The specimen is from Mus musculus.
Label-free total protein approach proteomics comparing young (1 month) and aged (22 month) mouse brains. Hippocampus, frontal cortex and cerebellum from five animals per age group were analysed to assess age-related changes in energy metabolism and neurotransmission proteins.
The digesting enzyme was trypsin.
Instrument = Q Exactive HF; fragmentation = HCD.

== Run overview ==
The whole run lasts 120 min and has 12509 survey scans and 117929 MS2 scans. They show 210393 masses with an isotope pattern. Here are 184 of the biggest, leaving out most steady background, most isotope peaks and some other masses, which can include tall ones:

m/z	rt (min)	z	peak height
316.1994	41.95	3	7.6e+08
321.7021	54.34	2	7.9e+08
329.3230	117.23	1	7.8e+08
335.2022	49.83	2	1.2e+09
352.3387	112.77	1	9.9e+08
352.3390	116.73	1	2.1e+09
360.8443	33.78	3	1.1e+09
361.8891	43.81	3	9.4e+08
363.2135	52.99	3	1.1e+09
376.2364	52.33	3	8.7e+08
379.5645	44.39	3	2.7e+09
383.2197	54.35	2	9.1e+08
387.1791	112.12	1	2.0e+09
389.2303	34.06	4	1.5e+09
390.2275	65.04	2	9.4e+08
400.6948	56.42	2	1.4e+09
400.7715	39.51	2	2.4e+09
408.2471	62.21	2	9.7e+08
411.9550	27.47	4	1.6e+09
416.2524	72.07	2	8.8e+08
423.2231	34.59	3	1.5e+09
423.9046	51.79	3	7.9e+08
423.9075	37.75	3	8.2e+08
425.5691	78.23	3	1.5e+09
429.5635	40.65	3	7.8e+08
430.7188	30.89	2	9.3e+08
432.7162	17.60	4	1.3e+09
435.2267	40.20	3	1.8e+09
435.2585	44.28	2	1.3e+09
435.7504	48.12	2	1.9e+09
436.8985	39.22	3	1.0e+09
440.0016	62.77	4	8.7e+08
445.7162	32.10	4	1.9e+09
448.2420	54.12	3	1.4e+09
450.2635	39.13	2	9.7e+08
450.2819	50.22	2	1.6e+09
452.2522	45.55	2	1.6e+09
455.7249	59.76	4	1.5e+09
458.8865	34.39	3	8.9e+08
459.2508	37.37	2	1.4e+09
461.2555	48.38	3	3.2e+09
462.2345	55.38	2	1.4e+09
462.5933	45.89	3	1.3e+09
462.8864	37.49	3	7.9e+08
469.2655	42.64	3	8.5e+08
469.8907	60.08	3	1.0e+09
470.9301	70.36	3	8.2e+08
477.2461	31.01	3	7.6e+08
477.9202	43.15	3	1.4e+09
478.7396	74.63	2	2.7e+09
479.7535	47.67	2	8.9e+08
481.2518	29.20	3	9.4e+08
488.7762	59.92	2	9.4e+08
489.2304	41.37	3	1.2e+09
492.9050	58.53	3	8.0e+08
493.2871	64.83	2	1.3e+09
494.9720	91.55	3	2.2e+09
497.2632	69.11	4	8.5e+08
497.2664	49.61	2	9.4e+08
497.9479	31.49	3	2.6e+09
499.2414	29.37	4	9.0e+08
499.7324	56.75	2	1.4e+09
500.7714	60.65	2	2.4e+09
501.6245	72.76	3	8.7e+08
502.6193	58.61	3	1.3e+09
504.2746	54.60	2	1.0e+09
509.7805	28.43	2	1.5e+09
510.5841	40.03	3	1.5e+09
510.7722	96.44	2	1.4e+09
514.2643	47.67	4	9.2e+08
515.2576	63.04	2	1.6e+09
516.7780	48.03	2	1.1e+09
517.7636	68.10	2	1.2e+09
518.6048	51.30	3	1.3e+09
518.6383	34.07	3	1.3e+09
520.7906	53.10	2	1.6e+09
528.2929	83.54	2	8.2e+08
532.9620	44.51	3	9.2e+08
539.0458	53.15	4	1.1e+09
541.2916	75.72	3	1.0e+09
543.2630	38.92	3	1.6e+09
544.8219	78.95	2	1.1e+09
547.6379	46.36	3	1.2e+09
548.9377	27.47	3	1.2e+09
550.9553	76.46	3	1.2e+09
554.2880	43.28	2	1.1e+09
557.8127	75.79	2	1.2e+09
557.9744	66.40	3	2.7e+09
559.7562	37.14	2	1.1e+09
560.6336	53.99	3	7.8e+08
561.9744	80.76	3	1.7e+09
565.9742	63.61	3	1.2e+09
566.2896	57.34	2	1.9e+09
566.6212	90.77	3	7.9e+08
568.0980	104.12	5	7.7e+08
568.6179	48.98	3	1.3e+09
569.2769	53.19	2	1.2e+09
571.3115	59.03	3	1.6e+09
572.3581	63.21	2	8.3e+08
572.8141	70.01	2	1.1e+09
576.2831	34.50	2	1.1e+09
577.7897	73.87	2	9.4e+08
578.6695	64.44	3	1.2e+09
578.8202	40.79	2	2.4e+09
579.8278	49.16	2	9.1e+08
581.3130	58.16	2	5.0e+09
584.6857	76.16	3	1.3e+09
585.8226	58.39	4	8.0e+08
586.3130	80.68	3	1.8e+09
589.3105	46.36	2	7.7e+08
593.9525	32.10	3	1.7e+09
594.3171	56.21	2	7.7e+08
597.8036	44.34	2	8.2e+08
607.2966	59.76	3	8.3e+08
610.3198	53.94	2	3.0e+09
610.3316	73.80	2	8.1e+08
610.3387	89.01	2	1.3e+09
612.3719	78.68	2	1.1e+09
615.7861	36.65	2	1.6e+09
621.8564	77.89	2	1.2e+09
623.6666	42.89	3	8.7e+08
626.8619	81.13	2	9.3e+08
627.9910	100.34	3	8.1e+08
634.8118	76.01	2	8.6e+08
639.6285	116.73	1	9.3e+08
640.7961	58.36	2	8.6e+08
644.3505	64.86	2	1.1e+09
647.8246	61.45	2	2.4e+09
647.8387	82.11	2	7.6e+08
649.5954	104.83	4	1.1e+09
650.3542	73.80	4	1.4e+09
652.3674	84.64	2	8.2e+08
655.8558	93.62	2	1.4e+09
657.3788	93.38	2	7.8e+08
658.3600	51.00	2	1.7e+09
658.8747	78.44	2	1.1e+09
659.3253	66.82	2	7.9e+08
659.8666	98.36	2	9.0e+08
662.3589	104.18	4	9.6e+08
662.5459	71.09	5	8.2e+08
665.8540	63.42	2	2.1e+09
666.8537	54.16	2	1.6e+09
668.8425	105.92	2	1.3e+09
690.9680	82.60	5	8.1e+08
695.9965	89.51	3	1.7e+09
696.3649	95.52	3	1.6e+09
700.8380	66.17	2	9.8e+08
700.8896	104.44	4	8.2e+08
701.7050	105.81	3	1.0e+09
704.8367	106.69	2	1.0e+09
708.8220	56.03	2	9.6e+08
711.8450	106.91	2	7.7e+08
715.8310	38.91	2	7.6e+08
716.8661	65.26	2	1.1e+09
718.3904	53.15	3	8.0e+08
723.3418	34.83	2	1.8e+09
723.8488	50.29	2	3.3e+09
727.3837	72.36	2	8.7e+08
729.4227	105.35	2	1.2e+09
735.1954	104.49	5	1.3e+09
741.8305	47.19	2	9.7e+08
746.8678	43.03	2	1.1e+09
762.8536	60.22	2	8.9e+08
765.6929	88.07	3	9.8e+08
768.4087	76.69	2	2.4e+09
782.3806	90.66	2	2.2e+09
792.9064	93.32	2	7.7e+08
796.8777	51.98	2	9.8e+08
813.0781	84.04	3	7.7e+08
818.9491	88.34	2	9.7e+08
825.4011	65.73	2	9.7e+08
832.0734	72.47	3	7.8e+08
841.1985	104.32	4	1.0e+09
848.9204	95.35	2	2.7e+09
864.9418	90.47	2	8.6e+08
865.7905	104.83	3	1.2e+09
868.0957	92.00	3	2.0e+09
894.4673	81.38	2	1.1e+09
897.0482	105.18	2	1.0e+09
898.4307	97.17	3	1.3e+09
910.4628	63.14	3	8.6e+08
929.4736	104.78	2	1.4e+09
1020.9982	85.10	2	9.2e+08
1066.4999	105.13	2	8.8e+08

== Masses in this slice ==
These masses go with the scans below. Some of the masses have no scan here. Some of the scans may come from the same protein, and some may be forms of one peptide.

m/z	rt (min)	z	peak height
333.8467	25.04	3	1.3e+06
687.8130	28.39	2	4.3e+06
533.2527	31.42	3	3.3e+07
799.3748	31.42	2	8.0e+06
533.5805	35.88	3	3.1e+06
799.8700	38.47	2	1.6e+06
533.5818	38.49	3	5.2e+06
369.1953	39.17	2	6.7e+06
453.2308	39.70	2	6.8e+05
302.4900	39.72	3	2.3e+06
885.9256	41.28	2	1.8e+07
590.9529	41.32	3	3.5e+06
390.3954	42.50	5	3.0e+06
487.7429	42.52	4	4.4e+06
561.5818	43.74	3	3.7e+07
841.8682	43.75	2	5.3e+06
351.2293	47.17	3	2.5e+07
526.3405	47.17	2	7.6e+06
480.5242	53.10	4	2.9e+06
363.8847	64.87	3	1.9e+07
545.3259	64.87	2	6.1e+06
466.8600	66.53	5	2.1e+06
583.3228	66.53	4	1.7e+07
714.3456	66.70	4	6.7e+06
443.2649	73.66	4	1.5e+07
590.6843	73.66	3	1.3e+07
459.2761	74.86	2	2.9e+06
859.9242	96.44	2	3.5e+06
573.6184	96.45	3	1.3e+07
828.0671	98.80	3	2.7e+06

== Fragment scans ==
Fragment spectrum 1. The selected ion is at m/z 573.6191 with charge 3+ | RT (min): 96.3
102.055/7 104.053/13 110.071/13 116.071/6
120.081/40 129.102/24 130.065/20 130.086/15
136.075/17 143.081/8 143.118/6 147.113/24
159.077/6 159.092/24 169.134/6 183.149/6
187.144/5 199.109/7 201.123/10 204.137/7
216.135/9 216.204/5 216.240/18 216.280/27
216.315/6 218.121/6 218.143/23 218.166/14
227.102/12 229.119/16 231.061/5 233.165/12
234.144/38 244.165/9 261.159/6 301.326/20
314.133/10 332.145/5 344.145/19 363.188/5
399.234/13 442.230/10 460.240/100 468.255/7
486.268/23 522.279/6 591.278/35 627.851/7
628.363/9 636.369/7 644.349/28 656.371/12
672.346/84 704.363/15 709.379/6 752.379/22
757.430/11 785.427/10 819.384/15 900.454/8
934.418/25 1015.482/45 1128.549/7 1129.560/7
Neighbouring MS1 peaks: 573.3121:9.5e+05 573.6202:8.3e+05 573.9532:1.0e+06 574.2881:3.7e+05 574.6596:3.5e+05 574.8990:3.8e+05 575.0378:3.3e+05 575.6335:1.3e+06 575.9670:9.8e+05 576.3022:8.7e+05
Potential peptides:
  RELSWLDDLMPESK (prob. 0.99)
Protein: Sodium-driven chloride bicarbonate exchanger (Slc4a10, Q5DTL9) (or a close relative)
Peak assignments: 147.113 -> y1, 234.144 -> y2, 363.188 -> y3, 460.240 -> y4, 591.278 -> y5, 704.363 -> y6, 819.384 -> y7, 934.418 -> y8, 399.234 -> b3, 486.268 -> b4, 672.346 -> b5, 785.427 -> b6, 900.454 -> b7, 1015.482 -> b8, 129.102 -> y1-H2O, 130.086 -> y1-NH3, 216.135 -> y2-H2O, 442.230 -> y4-H2O, 468.255 -> b4-H2O, 644.349 -> a5, 757.430 -> a6, 199.109 -> internal-PE-CO, 201.123 -> internal-LS, 227.102 -> internal-PE, 229.119 -> internal-LD, 231.061 -> internal-DD, 314.133 -> internal-PES, 344.145 -> internal-LDD, 102.055 -> Imm-E, 104.053 -> Imm-M, 159.092 -> Imm-W

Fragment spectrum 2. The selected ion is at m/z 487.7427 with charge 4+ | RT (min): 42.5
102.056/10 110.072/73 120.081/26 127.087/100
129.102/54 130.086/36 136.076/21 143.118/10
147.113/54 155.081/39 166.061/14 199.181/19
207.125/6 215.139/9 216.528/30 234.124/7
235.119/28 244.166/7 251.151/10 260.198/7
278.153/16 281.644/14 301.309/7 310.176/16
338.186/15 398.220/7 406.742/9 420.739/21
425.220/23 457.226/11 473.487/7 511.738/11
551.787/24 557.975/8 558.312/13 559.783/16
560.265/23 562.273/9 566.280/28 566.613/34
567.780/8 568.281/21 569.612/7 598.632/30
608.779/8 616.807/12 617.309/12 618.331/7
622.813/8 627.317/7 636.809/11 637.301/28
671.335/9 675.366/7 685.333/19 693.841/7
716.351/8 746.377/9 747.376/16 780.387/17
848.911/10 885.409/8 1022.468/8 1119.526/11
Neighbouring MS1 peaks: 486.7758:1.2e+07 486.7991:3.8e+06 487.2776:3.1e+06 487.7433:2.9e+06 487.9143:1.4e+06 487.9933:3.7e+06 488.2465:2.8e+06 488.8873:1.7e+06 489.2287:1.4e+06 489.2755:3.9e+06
Potential peptides:
  GPPHQQEREVDLHFMK (prob. 0.99)
Protein: Sodium-driven chloride bicarbonate exchanger (Slc4a10, Q5DTL9)
Peak assignments: 147.113 -> y1, 278.153 -> y2, 425.220 -> y3, 281.644 -> y4++, 675.366 -> y5, 338.186 -> y5++, 716.351 -> y11++, 780.387 -> y12++, 848.911 -> y13++, 566.280 -> y13+++, 598.632 -> y14+++, 473.487 -> y15++++, 155.081 -> b2, 637.301 -> b11++, 693.841 -> b12++, 129.102 -> y1-H2O, 130.086 -> y1-NH3, 234.124 -> b3-H2O, 685.333 -> b12-NH3++, 127.087 -> a2, 207.125 -> internal-PH-CO, 235.119 -> internal-PH, 251.151 -> internal-LH, 398.220 -> internal-LHF, 457.226 -> internal-EVDL, 102.056 -> Imm-E, 110.072 -> Imm-H, 120.081 -> Imm-F, 566.613 -> y13+++ isotope

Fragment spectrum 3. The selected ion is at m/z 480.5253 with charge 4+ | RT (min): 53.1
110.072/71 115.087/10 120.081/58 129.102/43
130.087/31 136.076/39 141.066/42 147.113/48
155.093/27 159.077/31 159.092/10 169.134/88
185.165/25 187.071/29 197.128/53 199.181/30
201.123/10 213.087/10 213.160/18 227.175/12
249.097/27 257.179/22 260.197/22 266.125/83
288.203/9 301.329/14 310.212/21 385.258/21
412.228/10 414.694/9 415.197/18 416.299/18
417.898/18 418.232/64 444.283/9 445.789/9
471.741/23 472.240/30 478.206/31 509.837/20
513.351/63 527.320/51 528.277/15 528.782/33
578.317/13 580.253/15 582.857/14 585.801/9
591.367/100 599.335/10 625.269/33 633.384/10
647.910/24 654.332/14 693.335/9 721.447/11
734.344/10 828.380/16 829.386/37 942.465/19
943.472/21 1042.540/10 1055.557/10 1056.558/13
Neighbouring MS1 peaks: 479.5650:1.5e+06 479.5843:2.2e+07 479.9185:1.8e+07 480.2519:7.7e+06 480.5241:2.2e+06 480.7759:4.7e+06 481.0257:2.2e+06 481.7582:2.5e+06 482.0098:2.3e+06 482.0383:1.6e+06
Potential peptides:
  HQPDFIYLRHVPLRK (prob. 0.99)
Protein: Sodium-driven chloride bicarbonate exchanger (Slc4a10, Q5DTL9) (or a close relative)
Peak assignments: 147.113 -> y1, 416.299 -> y3, 513.351 -> y4, 257.179 -> y4++, 509.837 -> y8++, 591.367 -> y9++, 647.910 -> y10++, 721.447 -> y11++, 266.125 -> b2, 478.206 -> b4, 625.269 -> b5, 585.801 -> b9++, 654.332 -> b10++, 129.102 -> y1-H2O, 130.087 -> y1-NH3, 582.857 -> y9-NH3++, 249.097 -> b2-NH3, 169.134 -> internal-VP-CO, 197.128 -> internal-VP, 213.087 -> internal-PD, 310.212 -> internal-VPL, 110.072 -> Imm-H, 120.081 -> Imm-F, 136.076 -> Imm-Y

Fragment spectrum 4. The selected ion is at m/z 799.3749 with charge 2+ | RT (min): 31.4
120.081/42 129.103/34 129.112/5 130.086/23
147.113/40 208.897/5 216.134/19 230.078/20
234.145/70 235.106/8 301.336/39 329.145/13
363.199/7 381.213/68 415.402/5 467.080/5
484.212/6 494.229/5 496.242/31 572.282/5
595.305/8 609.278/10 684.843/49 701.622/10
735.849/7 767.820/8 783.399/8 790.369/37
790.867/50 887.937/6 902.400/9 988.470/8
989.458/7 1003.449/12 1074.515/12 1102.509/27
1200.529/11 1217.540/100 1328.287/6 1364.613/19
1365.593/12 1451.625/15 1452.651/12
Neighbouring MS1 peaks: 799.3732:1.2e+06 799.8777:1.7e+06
Potential peptides:
  NDVSRENSTVDFSK (prob. 0.99)
Protein: Sodium-driven chloride bicarbonate exchanger (Slc4a10, Q5DTL9)
Peak assignments: 147.113 -> y1, 234.145 -> y2, 381.213 -> y3, 496.242 -> y4, 595.305 -> y5, 783.399 -> y7, 684.843 -> y12++, 230.078 -> b2, 329.145 -> b3, 572.282 -> b5, 902.400 -> b8, 1003.449 -> b9, 1102.509 -> b10, 1217.540 -> b11, 609.278 -> b11++, 1364.613 -> b12, 1451.625 -> b13, 129.103 -> y1-H2O, 130.086 -> y1-NH3, 216.134 -> y2-H2O, 363.199 -> y3-H2O, 1200.529 -> b11-NH3, 1074.515 -> a10, 790.369 -> precursor-H2O++, 790.867 -> precursor-NH3++, 120.081 -> Imm-F

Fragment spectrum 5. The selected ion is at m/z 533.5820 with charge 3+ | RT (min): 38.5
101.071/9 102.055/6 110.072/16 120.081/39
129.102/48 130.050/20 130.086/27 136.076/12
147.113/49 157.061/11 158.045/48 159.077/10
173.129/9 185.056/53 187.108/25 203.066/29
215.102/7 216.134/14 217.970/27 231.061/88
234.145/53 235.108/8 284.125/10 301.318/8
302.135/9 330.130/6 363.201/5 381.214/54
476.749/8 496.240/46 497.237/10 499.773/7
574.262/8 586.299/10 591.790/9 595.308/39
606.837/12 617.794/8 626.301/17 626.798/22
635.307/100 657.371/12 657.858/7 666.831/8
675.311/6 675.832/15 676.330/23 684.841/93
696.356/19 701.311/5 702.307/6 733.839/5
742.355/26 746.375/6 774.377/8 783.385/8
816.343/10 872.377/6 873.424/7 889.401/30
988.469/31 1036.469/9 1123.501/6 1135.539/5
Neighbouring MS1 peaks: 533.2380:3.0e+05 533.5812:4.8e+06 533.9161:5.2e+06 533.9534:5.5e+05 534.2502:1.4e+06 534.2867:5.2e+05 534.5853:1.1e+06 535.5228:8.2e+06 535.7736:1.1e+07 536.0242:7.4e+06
Relative to scan 4, the neutral mass is about 0.99 Da heavier. The peaks in common include that scan's y1, y2, y3, y4, y5, y7 and y12++. Moved by the same mass: scan 4's b2 to 231.061, b3 to 330.130.
Potential peptides:
  N[+0.9840]DVSRENSTVDFSK (prob. 0.99)
Protein: Sodium-driven chloride bicarbonate exchanger (Slc4a10, Q5DTL9)
Peak assignments: 147.113 -> y1, 234.145 -> y2, 381.214 -> y3, 496.240 -> y4, 595.308 -> y5, 696.356 -> y6, 783.385 -> y7, 591.790 -> y10++, 635.307 -> y11++, 684.841 -> y12++, 742.355 -> y13++, 231.061 -> b2, 330.130 -> b3, 702.307 -> b6, 816.343 -> b7, 129.102 -> y1-H2O, 130.086 -> y1-NH3, 216.134 -> y2-H2O, 363.201 -> y3-H2O, 626.301 -> y11-H2O++, 626.798 -> y11-NH3++, 675.832 -> y12-H2O++, 676.330 -> y12-NH3++, 733.839 -> y13-NH3++, 203.066 -> a2, 302.135 -> a3, 187.108 -> internal-VS, 215.102 -> internal-DV, 235.108 -> internal-FS, 102.055 -> Imm-E, 120.081 -> Imm-F

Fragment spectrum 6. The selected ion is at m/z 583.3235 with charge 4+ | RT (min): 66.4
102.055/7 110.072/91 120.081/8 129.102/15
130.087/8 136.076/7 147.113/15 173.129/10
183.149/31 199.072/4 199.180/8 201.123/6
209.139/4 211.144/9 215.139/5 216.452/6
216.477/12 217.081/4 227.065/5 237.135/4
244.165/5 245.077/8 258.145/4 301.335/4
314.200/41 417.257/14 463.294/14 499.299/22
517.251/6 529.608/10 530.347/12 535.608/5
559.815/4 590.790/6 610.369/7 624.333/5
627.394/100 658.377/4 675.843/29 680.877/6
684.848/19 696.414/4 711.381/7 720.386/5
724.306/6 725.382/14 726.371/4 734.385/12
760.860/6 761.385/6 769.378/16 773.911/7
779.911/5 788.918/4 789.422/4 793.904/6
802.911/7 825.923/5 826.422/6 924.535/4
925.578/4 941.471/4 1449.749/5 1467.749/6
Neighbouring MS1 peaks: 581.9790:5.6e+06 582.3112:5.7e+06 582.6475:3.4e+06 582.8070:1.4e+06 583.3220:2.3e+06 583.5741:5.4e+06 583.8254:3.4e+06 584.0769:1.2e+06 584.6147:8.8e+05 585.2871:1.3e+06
Potential peptides:
  EDLEGHRTLFIGVHVPLGGRK (prob. 0.90)
Protein: Sodium-driven chloride bicarbonate exchanger (Slc4a10, Q5DTL9)
Peak assignments: 147.113 -> y1, 417.257 -> y4, 627.394 -> y6, 314.200 -> y6++, 658.377 -> y18+++, 245.077 -> b2, 684.848 -> b12++, 1467.749 -> b13, 734.385 -> b13++, 802.911 -> b14++, 535.608 -> b14+++, 129.102 -> y1-H2O, 130.087 -> y1-NH3, 610.369 -> y6-NH3, 227.065 -> b2-H2O, 517.251 -> b9-H2O++, 590.790 -> b10-H2O++, 675.843 -> b12-H2O++, 1449.749 -> b13-H2O, 725.382 -> b13-H2O++, 793.904 -> b14-H2O++, 102.055 -> a1, 217.081 -> a2, 183.149 -> internal-PL-CO, 209.139 -> internal-VH-CO, 211.144 -> internal-PL, 215.139 -> internal-TL, 237.135 -> internal-VH, 110.072 -> Imm-H, 120.081 -> Imm-F

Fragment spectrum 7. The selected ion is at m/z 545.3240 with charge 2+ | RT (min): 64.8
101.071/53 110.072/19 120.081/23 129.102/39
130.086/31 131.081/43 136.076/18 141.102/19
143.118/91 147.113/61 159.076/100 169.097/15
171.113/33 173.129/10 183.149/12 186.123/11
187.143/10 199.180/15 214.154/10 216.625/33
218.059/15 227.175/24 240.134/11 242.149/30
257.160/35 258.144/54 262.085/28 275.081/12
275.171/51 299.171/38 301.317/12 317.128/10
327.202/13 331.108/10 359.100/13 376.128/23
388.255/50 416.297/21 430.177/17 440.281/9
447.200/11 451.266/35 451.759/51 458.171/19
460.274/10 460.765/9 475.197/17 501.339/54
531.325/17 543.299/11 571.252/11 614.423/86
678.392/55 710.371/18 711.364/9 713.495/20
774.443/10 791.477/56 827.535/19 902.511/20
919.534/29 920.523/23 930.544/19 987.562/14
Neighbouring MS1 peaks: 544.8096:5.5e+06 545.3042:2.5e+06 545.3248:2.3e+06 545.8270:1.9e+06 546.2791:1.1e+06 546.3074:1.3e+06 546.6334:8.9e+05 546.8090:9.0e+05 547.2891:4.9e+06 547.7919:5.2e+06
Potential peptides:
  GIQLFDRIK (prob. 0.99)
Protein: Sodium-driven chloride bicarbonate exchanger (Slc4a10, Q5DTL9)
Peak assignments: 147.113 -> y1, 416.297 -> y3, 531.325 -> y4, 678.392 -> y5, 791.477 -> y6, 919.534 -> y7, 460.274 -> y7++, 171.113 -> b2, 299.171 -> b3, 129.102 -> y1-H2O, 130.086 -> y1-NH3, 257.160 -> y4-H2O++, 774.443 -> y6-NH3, 902.511 -> y7-NH3, 451.266 -> y7-H2O++, 451.759 -> y7-NH3++, 143.118 -> a2, 101.071 -> Imm-Q, 120.081 -> Imm-F

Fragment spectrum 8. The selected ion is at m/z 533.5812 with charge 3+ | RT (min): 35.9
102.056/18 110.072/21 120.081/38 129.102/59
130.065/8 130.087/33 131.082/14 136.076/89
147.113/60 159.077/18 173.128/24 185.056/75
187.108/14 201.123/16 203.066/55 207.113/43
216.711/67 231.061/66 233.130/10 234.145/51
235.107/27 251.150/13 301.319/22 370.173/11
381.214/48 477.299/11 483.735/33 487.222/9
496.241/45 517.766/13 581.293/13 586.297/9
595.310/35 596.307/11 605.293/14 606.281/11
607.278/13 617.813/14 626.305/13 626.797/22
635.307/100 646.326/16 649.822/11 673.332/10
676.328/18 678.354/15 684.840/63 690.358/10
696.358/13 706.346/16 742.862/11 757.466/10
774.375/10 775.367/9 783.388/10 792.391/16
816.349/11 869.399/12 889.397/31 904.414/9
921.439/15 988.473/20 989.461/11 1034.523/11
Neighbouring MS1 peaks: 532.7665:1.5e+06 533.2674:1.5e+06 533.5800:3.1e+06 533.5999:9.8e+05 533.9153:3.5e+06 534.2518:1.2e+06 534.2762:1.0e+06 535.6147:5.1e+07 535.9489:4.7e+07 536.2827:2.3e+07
Same precursor as scan 5, but 3 min earlier. Recurring here: scan 5's y2, y3, y4, y5, y6, y7, y11++ and y12++.
Potential peptides:
  N[+0.9840]DVSRENSTVDFSK (prob. 0.95)
Protein: Sodium-driven chloride bicarbonate exchanger (Slc4a10, Q5DTL9)
Peak assignments: 147.113 -> y1, 234.145 -> y2, 381.214 -> y3, 496.241 -> y4, 595.310 -> y5, 696.358 -> y6, 783.388 -> y7, 635.307 -> y11++, 684.840 -> y12++, 231.061 -> b2, 816.349 -> b7, 129.102 -> y1-H2O, 130.087 -> y1-NH3, 626.305 -> y11-H2O++, 626.797 -> y11-NH3++, 676.328 -> y12-NH3++, 203.066 -> a2, 173.128 -> internal-TV-CO, 187.108 -> internal-VS, 201.123 -> internal-TV, 207.113 -> internal-FS-CO, 235.107 -> internal-FS, 102.056 -> Imm-E, 120.081 -> Imm-F

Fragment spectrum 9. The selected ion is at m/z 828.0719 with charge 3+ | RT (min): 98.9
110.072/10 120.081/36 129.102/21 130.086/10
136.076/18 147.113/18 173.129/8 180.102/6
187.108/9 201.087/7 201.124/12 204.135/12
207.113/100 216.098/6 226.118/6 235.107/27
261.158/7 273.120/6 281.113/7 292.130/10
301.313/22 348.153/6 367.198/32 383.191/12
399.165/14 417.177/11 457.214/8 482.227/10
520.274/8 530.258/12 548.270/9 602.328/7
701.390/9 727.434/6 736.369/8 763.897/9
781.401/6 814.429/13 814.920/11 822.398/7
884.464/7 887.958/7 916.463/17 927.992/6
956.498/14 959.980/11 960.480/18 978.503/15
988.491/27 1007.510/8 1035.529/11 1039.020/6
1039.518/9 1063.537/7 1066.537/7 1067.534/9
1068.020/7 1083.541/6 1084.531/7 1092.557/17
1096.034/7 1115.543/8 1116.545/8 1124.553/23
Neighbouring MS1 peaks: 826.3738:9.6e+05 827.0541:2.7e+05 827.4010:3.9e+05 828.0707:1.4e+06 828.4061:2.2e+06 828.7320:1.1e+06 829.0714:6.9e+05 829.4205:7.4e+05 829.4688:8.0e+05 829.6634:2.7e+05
Potential peptides:
  FSLSQYLDGPEPSIEVFQPSNK (prob. 0.30)
  anything else (prob. 0.70)
Protein: Protein mono-ADP-ribosyltransferase PARP6 (Parp6, Q6P6P7), if the peptide is right
Peak assignments: 147.113 -> y1, 261.158 -> y2, 736.369 -> y13++, 822.398 -> y15++, 960.480 -> y17++, 1068.020 -> y19++, 1124.553 -> y20++, 235.107 -> b2, 129.102 -> y1-H2O, 130.086 -> y1-NH3, 1115.543 -> y20-H2O++, 207.113 -> a2, 383.191 -> internal-LDGP, 120.081 -> Imm-F, 136.076 -> Imm-Y

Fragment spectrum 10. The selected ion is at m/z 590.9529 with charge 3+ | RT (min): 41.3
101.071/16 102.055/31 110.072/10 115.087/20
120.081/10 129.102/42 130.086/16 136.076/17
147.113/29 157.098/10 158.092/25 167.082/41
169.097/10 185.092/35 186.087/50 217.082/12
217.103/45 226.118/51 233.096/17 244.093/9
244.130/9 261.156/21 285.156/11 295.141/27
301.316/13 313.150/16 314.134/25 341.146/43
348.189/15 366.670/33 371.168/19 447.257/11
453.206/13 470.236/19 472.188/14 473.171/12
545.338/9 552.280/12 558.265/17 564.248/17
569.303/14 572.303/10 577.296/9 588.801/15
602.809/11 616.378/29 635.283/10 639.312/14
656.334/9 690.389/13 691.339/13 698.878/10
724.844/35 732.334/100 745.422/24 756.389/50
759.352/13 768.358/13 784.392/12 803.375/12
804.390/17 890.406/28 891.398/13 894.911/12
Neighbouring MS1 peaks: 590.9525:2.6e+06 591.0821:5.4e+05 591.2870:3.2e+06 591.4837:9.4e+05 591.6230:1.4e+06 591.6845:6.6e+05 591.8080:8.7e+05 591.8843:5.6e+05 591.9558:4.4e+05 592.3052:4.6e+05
Potential peptides:
  NAGQVVSPQSAPACAENK (prob. 0.99)
Protein: Sodium-driven chloride bicarbonate exchanger (Slc4a10, Q5DTL9)
Peak assignments: 147.113 -> y1, 261.156 -> y2, 564.248 -> y5, 635.283 -> y6, 732.334 -> y7, 366.670 -> y7++, 803.375 -> y8, 890.406 -> y9, 558.265 -> y11++, 186.087 -> b2, 371.168 -> b4, 470.236 -> b5, 569.303 -> b6, 656.334 -> b7, 129.102 -> y1-H2O, 130.086 -> y1-NH3, 244.130 -> y2-NH3, 453.206 -> b5-NH3, 552.280 -> b6-NH3, 639.312 -> b7-NH3, 158.092 -> a2, 285.156 -> internal-GQV, 295.141 -> internal-SPQ-H2O, 313.150 -> internal-SPQ, 472.188 -> internal-PACAE, 101.071 -> Imm-Q, 102.055 -> Imm-E

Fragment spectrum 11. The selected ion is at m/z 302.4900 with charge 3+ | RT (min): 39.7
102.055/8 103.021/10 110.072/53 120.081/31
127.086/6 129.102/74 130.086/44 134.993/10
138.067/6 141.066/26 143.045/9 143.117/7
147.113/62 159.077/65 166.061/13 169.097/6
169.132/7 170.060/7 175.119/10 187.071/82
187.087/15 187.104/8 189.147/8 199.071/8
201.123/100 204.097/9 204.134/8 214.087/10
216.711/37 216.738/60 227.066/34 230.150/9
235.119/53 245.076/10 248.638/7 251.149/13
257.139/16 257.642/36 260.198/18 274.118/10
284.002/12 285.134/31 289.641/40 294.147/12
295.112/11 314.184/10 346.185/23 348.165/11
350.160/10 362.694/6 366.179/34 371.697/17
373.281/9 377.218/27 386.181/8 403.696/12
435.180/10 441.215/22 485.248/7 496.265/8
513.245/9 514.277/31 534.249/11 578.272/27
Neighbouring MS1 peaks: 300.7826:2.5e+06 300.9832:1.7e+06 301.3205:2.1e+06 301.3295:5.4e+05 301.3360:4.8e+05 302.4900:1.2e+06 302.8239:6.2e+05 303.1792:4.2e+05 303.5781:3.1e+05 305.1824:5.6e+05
Potential peptides:
  VDLHFM[+15.9949]K (prob. 0.99)
Protein: Sodium-driven chloride bicarbonate exchanger (Slc4a10, Q5DTL9) (or a close relative)
Peak assignments: 147.113 -> y1, 294.147 -> y2, 441.215 -> y3, 578.272 -> y4, 289.641 -> y4++, 346.185 -> y5++, 403.696 -> y6++, 129.102 -> y1-H2O, 130.086 -> y1-NH3, 230.150 -> y2-CH4SO, 377.218 -> y3-CH4SO, 514.277 -> y4-CH4SO, 257.642 -> y4-CH4SO++, 314.184 -> y5-CH4SO++, 371.697 -> y6-CH4SO++, 187.104 -> a2, 366.179 -> internal-DLH, 513.245 -> internal-DLHF, 110.072 -> Imm-H, 120.081 -> Imm-F

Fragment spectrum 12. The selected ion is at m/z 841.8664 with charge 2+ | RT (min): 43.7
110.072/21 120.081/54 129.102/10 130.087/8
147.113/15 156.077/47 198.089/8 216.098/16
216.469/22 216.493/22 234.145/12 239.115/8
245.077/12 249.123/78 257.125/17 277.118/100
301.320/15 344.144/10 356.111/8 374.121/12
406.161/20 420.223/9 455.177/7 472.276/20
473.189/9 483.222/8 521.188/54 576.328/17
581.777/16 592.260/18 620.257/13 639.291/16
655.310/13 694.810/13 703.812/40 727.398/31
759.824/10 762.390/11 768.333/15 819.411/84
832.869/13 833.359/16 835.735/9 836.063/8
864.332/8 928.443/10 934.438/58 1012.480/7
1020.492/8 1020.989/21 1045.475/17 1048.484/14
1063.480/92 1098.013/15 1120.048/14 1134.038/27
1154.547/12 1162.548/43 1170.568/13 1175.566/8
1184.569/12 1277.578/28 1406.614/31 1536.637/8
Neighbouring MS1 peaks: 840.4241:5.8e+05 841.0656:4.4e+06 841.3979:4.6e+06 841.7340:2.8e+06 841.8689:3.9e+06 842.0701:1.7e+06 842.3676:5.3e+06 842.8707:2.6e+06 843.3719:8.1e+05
Potential peptides:
  FEEDVEDGGERWSK (prob. 0.99)
Protein: Sodium-driven chloride bicarbonate exchanger (Slc4a10, Q5DTL9) (or a close relative)
Peak assignments: 147.113 -> y1, 234.145 -> y2, 420.223 -> y3, 576.328 -> y4, 762.390 -> y6, 819.411 -> y7, 934.438 -> y8, 1063.480 -> y9, 1162.548 -> y10, 581.777 -> y10++, 1277.578 -> y11, 639.291 -> y11++, 1406.614 -> y12, 703.812 -> y12++, 768.333 -> y13++, 277.118 -> b2, 406.161 -> b3, 521.188 -> b4, 620.257 -> b5, 864.332 -> b7, 1536.637 -> b13, 129.102 -> y1-H2O, 130.087 -> y1-NH3, 1045.475 -> y9-H2O, 694.810 -> y12-H2O++, 249.123 -> a2, 592.260 -> a5, 832.869 -> precursor-H2O++, 833.359 -> precursor-NH3++, 245.077 -> internal-ED, 344.144 -> internal-EDV, 356.111 -> internal-EED-H2O, 374.121 -> internal-EED, 473.189 -> internal-EEDV, 120.081 -> Imm-F

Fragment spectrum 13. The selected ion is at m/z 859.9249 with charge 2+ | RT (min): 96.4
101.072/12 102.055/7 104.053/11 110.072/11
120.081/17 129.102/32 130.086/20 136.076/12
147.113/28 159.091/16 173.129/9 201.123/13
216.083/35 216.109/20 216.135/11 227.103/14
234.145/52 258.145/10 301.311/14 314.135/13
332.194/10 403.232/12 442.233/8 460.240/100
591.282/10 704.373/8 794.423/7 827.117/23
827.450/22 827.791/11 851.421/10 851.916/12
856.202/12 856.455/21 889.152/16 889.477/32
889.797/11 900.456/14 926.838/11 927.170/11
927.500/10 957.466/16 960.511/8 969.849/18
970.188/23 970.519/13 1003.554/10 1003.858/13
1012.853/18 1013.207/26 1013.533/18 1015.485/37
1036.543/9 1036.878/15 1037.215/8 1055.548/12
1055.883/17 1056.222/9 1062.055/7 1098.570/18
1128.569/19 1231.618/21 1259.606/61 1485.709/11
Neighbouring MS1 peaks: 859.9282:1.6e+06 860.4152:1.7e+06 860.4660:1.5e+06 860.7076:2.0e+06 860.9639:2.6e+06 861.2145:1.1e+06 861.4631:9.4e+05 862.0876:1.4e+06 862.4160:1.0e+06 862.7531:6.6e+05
Same neutral mass as scan 1, at another charge and at about the same time. Shared peaks include scan 1's b7, b8, y1, y2, y4 and y5.
Potential peptides:
  RELSWLDDLMPESK (prob. 0.90)
Protein: Sodium-driven chloride bicarbonate exchanger (Slc4a10, Q5DTL9) (or a close relative)
Peak assignments: 147.113 -> y1, 234.145 -> y2, 460.240 -> y4, 591.282 -> y5, 900.456 -> b7, 1015.485 -> b8, 1128.569 -> b9, 1259.606 -> b10, 1485.709 -> b12, 129.102 -> y1-H2O, 130.086 -> y1-NH3, 216.135 -> y2-H2O, 442.233 -> y4-H2O, 1231.618 -> a10, 314.135 -> internal-PES, 102.055 -> Imm-E, 104.053 -> Imm-M, 159.091 -> Imm-W

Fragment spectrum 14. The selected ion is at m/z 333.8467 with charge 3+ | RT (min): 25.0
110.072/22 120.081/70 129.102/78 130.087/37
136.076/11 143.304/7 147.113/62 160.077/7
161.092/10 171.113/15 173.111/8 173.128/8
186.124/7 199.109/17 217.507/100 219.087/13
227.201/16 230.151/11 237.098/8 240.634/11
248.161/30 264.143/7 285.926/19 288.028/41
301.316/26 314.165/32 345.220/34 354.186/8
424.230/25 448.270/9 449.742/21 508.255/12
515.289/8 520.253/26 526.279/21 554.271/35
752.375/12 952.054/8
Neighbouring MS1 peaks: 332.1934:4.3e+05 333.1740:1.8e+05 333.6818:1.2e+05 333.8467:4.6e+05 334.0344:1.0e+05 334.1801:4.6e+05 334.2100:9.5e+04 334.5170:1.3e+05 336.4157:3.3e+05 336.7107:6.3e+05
Potential peptides:
  TSRYFPTK (prob. 0.90)
Protein: Sodium-driven chloride bicarbonate exchanger (Slc4a10, Q5DTL9)
Peak assignments: 147.113 -> y1, 248.161 -> y2, 345.220 -> y3, 173.111 -> y3++, 449.742 -> y7++, 508.255 -> b4, 752.375 -> b6, 129.102 -> y1-H2O, 130.087 -> y1-NH3, 230.151 -> y2-H2O, 161.092 -> a2, 554.271 -> internal-SRYF, 120.081 -> Imm-F, 136.076 -> Imm-Y

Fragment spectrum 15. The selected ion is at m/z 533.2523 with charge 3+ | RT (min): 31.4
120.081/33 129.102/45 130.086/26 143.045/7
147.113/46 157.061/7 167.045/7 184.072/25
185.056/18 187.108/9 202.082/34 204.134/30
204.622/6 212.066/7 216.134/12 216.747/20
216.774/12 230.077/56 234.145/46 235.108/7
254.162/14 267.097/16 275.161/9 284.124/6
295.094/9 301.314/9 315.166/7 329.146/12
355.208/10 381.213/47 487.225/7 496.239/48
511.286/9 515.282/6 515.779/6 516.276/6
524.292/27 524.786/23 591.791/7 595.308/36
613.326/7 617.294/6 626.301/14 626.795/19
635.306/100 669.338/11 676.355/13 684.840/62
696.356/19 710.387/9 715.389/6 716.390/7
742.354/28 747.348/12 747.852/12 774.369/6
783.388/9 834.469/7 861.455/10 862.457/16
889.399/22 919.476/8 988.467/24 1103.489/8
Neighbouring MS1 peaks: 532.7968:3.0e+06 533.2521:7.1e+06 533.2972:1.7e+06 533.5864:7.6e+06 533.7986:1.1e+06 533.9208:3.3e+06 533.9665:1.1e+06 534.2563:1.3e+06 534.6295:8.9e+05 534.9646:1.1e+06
The same neutral mass as scan 4, at another charge and at about the same time. Recurring here: that scan's b3, y1, y2, y3, y4, y5, y7 and y12++.
Potential peptides:
  NDVSRENSTVDFSK (prob. 0.99)
Protein: Sodium-driven chloride bicarbonate exchanger (Slc4a10, Q5DTL9)
Peak assignments: 147.113 -> y1, 234.145 -> y2, 381.213 -> y3, 496.239 -> y4, 595.308 -> y5, 696.356 -> y6, 783.388 -> y7, 591.791 -> y10++, 635.306 -> y11++, 684.840 -> y12++, 742.354 -> y13++, 230.077 -> b2, 329.146 -> b3, 129.102 -> y1-H2O, 130.086 -> y1-NH3, 216.134 -> y2-H2O, 626.301 -> y11-H2O++, 626.795 -> y11-NH3++, 212.066 -> b2-H2O, 202.082 -> a2, 187.108 -> internal-VS, 235.108 -> internal-FS, 487.225 -> internal-SREN, 120.081 -> Imm-F

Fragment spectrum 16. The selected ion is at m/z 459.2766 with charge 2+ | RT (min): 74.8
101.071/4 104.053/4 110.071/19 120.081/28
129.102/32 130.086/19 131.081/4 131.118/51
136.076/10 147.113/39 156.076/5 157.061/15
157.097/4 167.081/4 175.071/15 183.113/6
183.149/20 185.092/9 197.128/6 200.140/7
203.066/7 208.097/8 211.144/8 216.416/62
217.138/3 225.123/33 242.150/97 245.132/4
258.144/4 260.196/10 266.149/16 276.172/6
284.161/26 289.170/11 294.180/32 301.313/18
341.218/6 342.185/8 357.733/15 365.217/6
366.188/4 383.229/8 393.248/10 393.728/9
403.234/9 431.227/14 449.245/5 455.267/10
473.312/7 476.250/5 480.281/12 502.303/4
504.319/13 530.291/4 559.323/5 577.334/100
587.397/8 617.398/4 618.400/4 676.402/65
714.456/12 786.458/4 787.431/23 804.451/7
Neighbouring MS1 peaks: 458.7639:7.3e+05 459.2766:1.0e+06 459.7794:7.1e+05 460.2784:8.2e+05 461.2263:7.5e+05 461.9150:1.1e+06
Potential peptides:
  LQVPSVFK (prob. 0.99)
Protein: Sodium-driven chloride bicarbonate exchanger (Slc4a10, Q5DTL9)
Peak assignments: 147.113 -> y1, 294.180 -> y2, 393.248 -> y3, 480.281 -> y4, 577.334 -> y5, 289.170 -> y5++, 676.402 -> y6, 242.150 -> b2, 341.218 -> b3, 129.102 -> y1-H2O, 130.086 -> y1-NH3, 276.172 -> y2-H2O, 559.323 -> y5-H2O, 787.431 -> y7-NH3, 393.728 -> y7-H2O++, 225.123 -> b2-NH3, 157.097 -> internal-PS-CO, 167.081 -> internal-PS-H2O, 185.092 -> internal-PS, 197.128 -> internal-VP, 266.149 -> internal-VPS-H2O, 284.161 -> internal-VPS, 383.229 -> internal-VPSV, 431.227 -> internal-PSVF, 101.071 -> Imm-Q, 120.081 -> Imm-F

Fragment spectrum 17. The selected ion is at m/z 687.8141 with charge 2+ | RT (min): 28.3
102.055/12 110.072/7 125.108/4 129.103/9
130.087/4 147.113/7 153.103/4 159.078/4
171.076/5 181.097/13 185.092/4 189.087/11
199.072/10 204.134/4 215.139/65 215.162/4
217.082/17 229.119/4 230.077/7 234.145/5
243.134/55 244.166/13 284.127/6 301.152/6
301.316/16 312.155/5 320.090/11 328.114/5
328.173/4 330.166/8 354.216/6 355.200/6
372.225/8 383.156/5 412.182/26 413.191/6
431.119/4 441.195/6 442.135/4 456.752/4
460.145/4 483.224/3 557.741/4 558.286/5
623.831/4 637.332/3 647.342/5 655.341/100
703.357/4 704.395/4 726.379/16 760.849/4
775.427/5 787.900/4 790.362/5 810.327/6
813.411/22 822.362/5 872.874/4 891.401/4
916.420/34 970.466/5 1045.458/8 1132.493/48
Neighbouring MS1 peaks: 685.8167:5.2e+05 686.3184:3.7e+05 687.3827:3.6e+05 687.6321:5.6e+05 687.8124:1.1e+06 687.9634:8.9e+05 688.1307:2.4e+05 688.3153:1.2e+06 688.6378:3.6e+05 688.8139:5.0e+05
Potential peptides:
  LESECSAPGEQPK (prob. 0.99)
Protein: Sodium-driven chloride bicarbonate exchanger (Slc4a10, Q5DTL9) (or a close relative)
Peak assignments: 147.113 -> y1, 244.166 -> y2, 372.225 -> y3, 558.286 -> y5, 655.341 -> y6, 328.173 -> y6++, 726.379 -> y7, 813.411 -> y8, 916.420 -> y9, 1045.458 -> y10, 1132.493 -> y11, 243.134 -> b2, 330.166 -> b3, 129.103 -> y1-H2O, 130.087 -> y1-NH3, 354.216 -> y3-H2O, 355.200 -> y3-NH3, 637.332 -> y6-H2O, 557.741 -> y11-H2O++, 312.155 -> b3-H2O, 441.195 -> b4-H2O, 215.139 -> a2, 159.078 -> internal-SA, 189.087 -> internal-ES-CO, 199.072 -> internal-ES-H2O, 217.082 -> internal-ES, 284.127 -> internal-PGE, 320.090 -> internal-SEC, 412.182 -> internal-PGEQ, 102.055 -> Imm-E

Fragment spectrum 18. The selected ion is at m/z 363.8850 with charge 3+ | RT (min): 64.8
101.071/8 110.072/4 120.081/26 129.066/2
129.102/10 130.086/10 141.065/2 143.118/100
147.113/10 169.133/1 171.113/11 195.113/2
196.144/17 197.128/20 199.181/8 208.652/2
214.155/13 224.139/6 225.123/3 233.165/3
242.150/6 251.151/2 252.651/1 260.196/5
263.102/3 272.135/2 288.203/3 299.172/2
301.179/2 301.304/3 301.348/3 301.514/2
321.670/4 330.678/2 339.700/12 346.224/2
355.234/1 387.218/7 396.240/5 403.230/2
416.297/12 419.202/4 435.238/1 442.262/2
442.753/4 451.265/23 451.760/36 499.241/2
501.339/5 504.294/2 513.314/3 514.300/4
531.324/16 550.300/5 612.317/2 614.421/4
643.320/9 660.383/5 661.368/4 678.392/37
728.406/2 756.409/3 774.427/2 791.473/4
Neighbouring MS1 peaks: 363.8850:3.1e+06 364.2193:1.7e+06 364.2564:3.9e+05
Same neutral mass as scan 7, in a different charge state and at about the same time. Shared peaks include that scan's b2, b3, y1, y3, y4, y5 and y6.
Potential peptides:
  GIQLFDRIK (prob. 0.99)
Protein: Sodium-driven chloride bicarbonate exchanger (Slc4a10, Q5DTL9)
Peak assignments: 147.113 -> y1, 260.196 -> y2, 416.297 -> y3, 208.652 -> y3++, 531.324 -> y4, 678.392 -> y5, 339.700 -> y5++, 791.473 -> y6, 396.240 -> y6++, 171.113 -> b2, 299.172 -> b3, 129.102 -> y1-H2O, 130.086 -> y1-NH3, 513.314 -> y4-H2O, 514.300 -> y4-NH3, 660.383 -> y5-H2O, 661.368 -> y5-NH3, 451.265 -> y7-H2O++, 451.760 -> y7-NH3++, 143.118 -> a2, 214.155 -> internal-IQ-CO, 242.150 -> internal-IQ, 263.102 -> internal-FD, 272.135 -> internal-DR, 355.234 -> internal-IQL, 419.202 -> internal-FDR, 101.071 -> Imm-Q, 120.081 -> Imm-F

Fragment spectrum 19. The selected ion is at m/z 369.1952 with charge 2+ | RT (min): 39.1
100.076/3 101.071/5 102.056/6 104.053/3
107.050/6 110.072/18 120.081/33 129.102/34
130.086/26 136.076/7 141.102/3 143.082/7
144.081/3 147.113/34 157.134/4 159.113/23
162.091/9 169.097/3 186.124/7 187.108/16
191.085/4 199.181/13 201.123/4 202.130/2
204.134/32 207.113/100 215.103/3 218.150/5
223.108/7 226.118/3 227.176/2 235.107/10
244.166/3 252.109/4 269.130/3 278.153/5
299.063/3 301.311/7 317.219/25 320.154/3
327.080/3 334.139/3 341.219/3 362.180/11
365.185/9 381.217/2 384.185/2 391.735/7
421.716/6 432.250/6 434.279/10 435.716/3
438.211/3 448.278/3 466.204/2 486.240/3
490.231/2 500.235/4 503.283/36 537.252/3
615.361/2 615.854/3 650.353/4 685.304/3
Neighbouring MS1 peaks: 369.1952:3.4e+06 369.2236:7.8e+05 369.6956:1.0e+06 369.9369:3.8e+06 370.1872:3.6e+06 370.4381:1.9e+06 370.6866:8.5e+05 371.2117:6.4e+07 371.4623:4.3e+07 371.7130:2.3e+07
Potential peptides:
  SFADIGK (prob. 0.95)
Protein: Sodium-driven chloride bicarbonate exchanger (Slc4a10, Q5DTL9) (or a close relative)
Peak assignments: 147.113 -> y1, 204.134 -> y2, 317.219 -> y3, 432.250 -> y4, 503.283 -> y5, 650.353 -> y6, 235.107 -> b2, 129.102 -> y1-H2O, 130.086 -> y1-NH3, 186.124 -> y2-H2O, 187.108 -> y2-NH3, 207.113 -> a2, 278.153 -> a3, 334.139 -> internal-FAD, 120.081 -> Imm-F

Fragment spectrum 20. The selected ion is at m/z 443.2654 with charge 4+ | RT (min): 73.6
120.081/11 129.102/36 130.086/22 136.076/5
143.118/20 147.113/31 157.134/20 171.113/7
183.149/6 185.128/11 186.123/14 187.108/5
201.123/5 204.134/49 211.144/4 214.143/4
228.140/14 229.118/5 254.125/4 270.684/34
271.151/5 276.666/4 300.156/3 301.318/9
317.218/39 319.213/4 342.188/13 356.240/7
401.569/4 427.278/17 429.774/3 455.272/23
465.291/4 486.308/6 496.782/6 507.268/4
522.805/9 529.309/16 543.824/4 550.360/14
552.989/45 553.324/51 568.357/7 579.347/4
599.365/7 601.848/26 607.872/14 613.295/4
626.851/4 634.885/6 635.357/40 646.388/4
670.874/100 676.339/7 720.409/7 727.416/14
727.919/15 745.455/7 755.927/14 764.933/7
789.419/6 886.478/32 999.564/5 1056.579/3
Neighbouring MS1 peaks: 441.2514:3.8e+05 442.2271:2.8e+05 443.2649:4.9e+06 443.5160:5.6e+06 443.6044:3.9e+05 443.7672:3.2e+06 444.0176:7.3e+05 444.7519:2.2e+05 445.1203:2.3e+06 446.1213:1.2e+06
Relative to scan 19, this peptide measures about 1032.66 Da heavier. Recurring here: that scan's y1, y2 and y3.
Potential peptides:
  LANRIPIVRSFADIGK (prob. 0.99)
Protein: Sodium-driven chloride bicarbonate exchanger (Slc4a10, Q5DTL9)
Peak assignments: 147.113 -> y1, 204.134 -> y2, 317.218 -> y3, 496.782 -> y9++, 553.324 -> y10++, 601.848 -> y11++, 401.569 -> y11+++, 529.309 -> y14+++, 552.989 -> y15+++, 185.128 -> b2, 455.272 -> b4, 228.140 -> b4++, 568.357 -> b5, 727.416 -> b13++, 129.102 -> y1-H2O, 130.086 -> y1-NH3, 186.123 -> y2-H2O, 187.108 -> y2-NH3, 157.134 -> a2, 427.278 -> a4, 143.118 -> internal-IG-CO, 171.113 -> internal-IG, 183.149 -> internal-IP-CO, 201.123 -> internal-DI-CO, 211.144 -> internal-IP, 229.118 -> internal-DI, 271.151 -> internal-NR, 300.156 -> internal-ADI, 342.188 -> internal-ANR, 120.081 -> Imm-F, 727.919 -> b13++ isotope

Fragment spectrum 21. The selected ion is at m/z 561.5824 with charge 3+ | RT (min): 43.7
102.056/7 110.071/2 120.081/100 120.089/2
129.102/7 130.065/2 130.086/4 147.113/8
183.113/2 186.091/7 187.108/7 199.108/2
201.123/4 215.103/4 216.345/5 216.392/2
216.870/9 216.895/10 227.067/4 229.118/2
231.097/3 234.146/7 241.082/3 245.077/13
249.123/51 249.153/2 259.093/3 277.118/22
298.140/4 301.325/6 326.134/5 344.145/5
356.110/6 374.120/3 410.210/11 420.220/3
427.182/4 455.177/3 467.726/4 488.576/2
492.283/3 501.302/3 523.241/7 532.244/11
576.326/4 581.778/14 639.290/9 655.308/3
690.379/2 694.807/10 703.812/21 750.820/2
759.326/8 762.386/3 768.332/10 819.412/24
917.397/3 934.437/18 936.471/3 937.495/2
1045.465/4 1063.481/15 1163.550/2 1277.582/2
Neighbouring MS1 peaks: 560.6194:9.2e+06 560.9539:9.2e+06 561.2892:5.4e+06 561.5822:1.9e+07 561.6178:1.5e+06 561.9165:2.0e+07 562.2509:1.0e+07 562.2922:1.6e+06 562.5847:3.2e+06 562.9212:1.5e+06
Same neutral mass as scan 12, at another charge and at about the same time. The peaks in common include that scan's y7, y8, y9, y10++, y11, y11++, y12++ and y13++.
Potential peptides:
  FEEDVEDGGERWSK (prob. 0.99)
Protein: Sodium-driven chloride bicarbonate exchanger (Slc4a10, Q5DTL9) (or a close relative)
Peak assignments: 147.113 -> y1, 234.146 -> y2, 420.220 -> y3, 576.326 -> y4, 762.386 -> y6, 819.412 -> y7, 410.210 -> y7++, 934.437 -> y8, 467.726 -> y8++, 1063.481 -> y9, 532.244 -> y9++, 581.778 -> y10++, 1277.582 -> y11, 639.290 -> y11++, 703.812 -> y12++, 768.332 -> y13++, 277.118 -> b2, 129.102 -> y1-H2O, 130.086 -> y1-NH3, 1045.465 -> y9-H2O, 523.241 -> y9-H2O++, 694.807 -> y12-H2O++, 759.326 -> y13-H2O++, 249.123 -> a2, 187.108 -> internal-DV-CO, 201.123 -> internal-VE-CO, 215.103 -> internal-DV, 227.067 -> internal-ED-H2O, 229.118 -> internal-VE, 231.097 -> internal-EE-CO, 241.082 -> internal-EE-H2O, 245.077 -> internal-ED, 259.093 -> internal-EE, 326.134 -> internal-EDV-H2O, 344.145 -> internal-EDV, 356.110 -> internal-EED-H2O, 374.120 -> internal-EED, 102.056 -> Imm-E, 120.081 -> Imm-F

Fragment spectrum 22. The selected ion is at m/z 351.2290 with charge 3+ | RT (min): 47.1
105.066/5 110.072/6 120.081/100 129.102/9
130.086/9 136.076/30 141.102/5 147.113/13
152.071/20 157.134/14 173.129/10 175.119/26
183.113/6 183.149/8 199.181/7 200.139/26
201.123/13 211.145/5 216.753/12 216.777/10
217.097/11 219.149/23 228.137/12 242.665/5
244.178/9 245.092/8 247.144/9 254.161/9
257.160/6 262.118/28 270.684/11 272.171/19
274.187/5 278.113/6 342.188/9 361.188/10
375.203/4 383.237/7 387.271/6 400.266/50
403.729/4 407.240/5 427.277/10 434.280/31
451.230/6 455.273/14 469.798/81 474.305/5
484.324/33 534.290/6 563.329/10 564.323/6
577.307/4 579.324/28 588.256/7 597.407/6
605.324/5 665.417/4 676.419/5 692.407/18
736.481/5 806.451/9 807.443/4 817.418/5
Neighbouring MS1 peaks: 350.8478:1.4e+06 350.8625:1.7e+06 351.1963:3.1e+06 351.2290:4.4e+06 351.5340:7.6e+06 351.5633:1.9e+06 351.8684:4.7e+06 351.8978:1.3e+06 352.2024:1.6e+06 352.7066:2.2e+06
Against scan 20, this peptide measures about 718.37 Da lighter. Shared peaks include scan 20's b4 and b4++. Shifted by that mass, divided by the ion's charge: that scan's y11++ to 242.665 (y4++ here).
Potential peptides:
  LANRIPIVR (prob. 0.99)
Protein: Sodium-driven chloride bicarbonate exchanger (Slc4a10, Q5DTL9)
Peak assignments: 175.119 -> y1, 274.187 -> y2, 387.271 -> y3, 484.324 -> y4, 242.665 -> y4++, 597.407 -> y5, 434.280 -> y7++, 469.798 -> y8++, 455.273 -> b4, 228.137 -> b4++, 257.160 -> y2-NH3, 736.481 -> y6-NH3, 157.134 -> a2, 427.277 -> a4, 342.188 -> internal-ANR

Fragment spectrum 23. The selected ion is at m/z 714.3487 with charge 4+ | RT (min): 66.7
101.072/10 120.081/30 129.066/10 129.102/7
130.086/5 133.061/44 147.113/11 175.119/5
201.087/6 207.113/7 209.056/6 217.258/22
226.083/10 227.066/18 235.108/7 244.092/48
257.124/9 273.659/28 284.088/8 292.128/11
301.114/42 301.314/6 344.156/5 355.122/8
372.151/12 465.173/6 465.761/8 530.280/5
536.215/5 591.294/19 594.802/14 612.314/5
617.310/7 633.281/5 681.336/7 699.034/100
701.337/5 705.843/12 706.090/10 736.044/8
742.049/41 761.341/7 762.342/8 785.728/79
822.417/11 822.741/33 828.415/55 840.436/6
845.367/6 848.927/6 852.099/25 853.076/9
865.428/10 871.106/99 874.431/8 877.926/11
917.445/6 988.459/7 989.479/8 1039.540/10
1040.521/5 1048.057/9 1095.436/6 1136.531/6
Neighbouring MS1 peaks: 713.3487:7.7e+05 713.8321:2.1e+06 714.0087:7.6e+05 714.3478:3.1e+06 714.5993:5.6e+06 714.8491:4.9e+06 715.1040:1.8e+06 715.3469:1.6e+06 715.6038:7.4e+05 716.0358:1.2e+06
Potential peptides:
  DQGAQMEPLLPTRNDEEAVVDRGGTR (prob. 0.90)
Protein: Sodium-driven chloride bicarbonate exchanger (Slc4a10, Q5DTL9)
Peak assignments: 175.119 -> y1, 273.659 -> y5++, 465.761 -> y9++, 530.280 -> y10++, 594.802 -> y11++, 591.294 -> y16+++, 1048.057 -> y19++, 699.034 -> y19+++, 742.049 -> y20+++, 785.728 -> y21+++, 828.415 -> y22+++, 852.099 -> y23+++, 871.106 -> y24+++, 244.092 -> b2, 301.114 -> b3, 372.151 -> b4, 877.926 -> y16-NH3++, 1039.540 -> y19-NH3++, 226.083 -> b2-H2O, 227.066 -> b2-NH3, 284.088 -> b3-NH3, 355.122 -> b4-NH3, 344.156 -> a4, 129.066 -> internal-GA, 201.087 -> internal-EA, 257.124 -> internal-QGA, 101.072 -> Imm-Q

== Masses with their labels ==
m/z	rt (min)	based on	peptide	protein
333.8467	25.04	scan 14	TSRYFPTK	Slc4a10
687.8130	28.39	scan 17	LESECSAPGEQPK	Slc4a10 (or a close relative)
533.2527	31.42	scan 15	NDVSRENSTVDFSK	Slc4a10
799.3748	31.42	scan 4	NDVSRENSTVDFSK	Slc4a10
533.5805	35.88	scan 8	N[+0.9840]DVSRENSTVDFSK	Slc4a10
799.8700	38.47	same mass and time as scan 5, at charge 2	N[+0.9840]DVSRENSTVDFSK	Slc4a10
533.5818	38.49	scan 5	N[+0.9840]DVSRENSTVDFSK	Slc4a10
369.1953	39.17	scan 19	SFADIGK	Slc4a10 (or a close relative)
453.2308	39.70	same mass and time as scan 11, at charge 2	VDLHFM[+15.9949]K	Slc4a10 (or a close relative)
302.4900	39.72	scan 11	VDLHFM[+15.9949]K	Slc4a10 (or a close relative)
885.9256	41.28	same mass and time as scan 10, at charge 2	NAGQVVSPQSAPACAENK	Slc4a10
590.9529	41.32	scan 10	NAGQVVSPQSAPACAENK	Slc4a10
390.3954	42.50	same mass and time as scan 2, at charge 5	GPPHQQEREVDLHFMK	Slc4a10
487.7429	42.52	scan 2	GPPHQQEREVDLHFMK	Slc4a10
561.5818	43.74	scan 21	FEEDVEDGGERWSK	Slc4a10 (or a close relative)
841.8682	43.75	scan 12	FEEDVEDGGERWSK	Slc4a10 (or a close relative)
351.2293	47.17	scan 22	LANRIPIVR	Slc4a10
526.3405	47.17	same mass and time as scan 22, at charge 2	LANRIPIVR	Slc4a10
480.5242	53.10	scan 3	HQPDFIYLRHVPLRK	Slc4a10 (or a close relative)
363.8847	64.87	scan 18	GIQLFDRIK	Slc4a10
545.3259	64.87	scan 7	GIQLFDRIK	Slc4a10
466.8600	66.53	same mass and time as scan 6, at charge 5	EDLEGHRTLFIGVHVPLGGRK	Slc4a10
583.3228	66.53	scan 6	EDLEGHRTLFIGVHVPLGGRK	Slc4a10
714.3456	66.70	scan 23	DQGAQMEPLLPTRNDEEAVVDRGGTR	Slc4a10
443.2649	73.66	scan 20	LANRIPIVRSFADIGK	Slc4a10
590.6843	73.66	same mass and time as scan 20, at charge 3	LANRIPIVRSFADIGK	Slc4a10
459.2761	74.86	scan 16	LQVPSVFK	Slc4a10
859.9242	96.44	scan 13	RELSWLDDLMPESK	Slc4a10 (or a close relative)
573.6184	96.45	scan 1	RELSWLDDLMPESK	Slc4a10 (or a close relative)
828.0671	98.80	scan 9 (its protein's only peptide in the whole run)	FSLSQYLDGPEPSIEVFQPSNK (only a guess)	Parp6, if the peptide is right (rests on one peptide)

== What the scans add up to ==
- Scans 1, 2, 3, 4, 5, 6, 7, 8, 10, 11, 12, 13, 14, 15, 16, 17, 18, 19, 20, 21, 22 and 23: 16 peptides of Sodium-driven chloride bicarbonate exchanger (Slc4a10, Q5DTL9). These scans cover residues 5-30, 40-60, 143-156, 229-244, 255-286, 308-323, 748-755, 786-793, 890-902, 952-960, 968-982 and 1030-1043 of its 1118 residues. 6 of the peptides could also come from a close relative.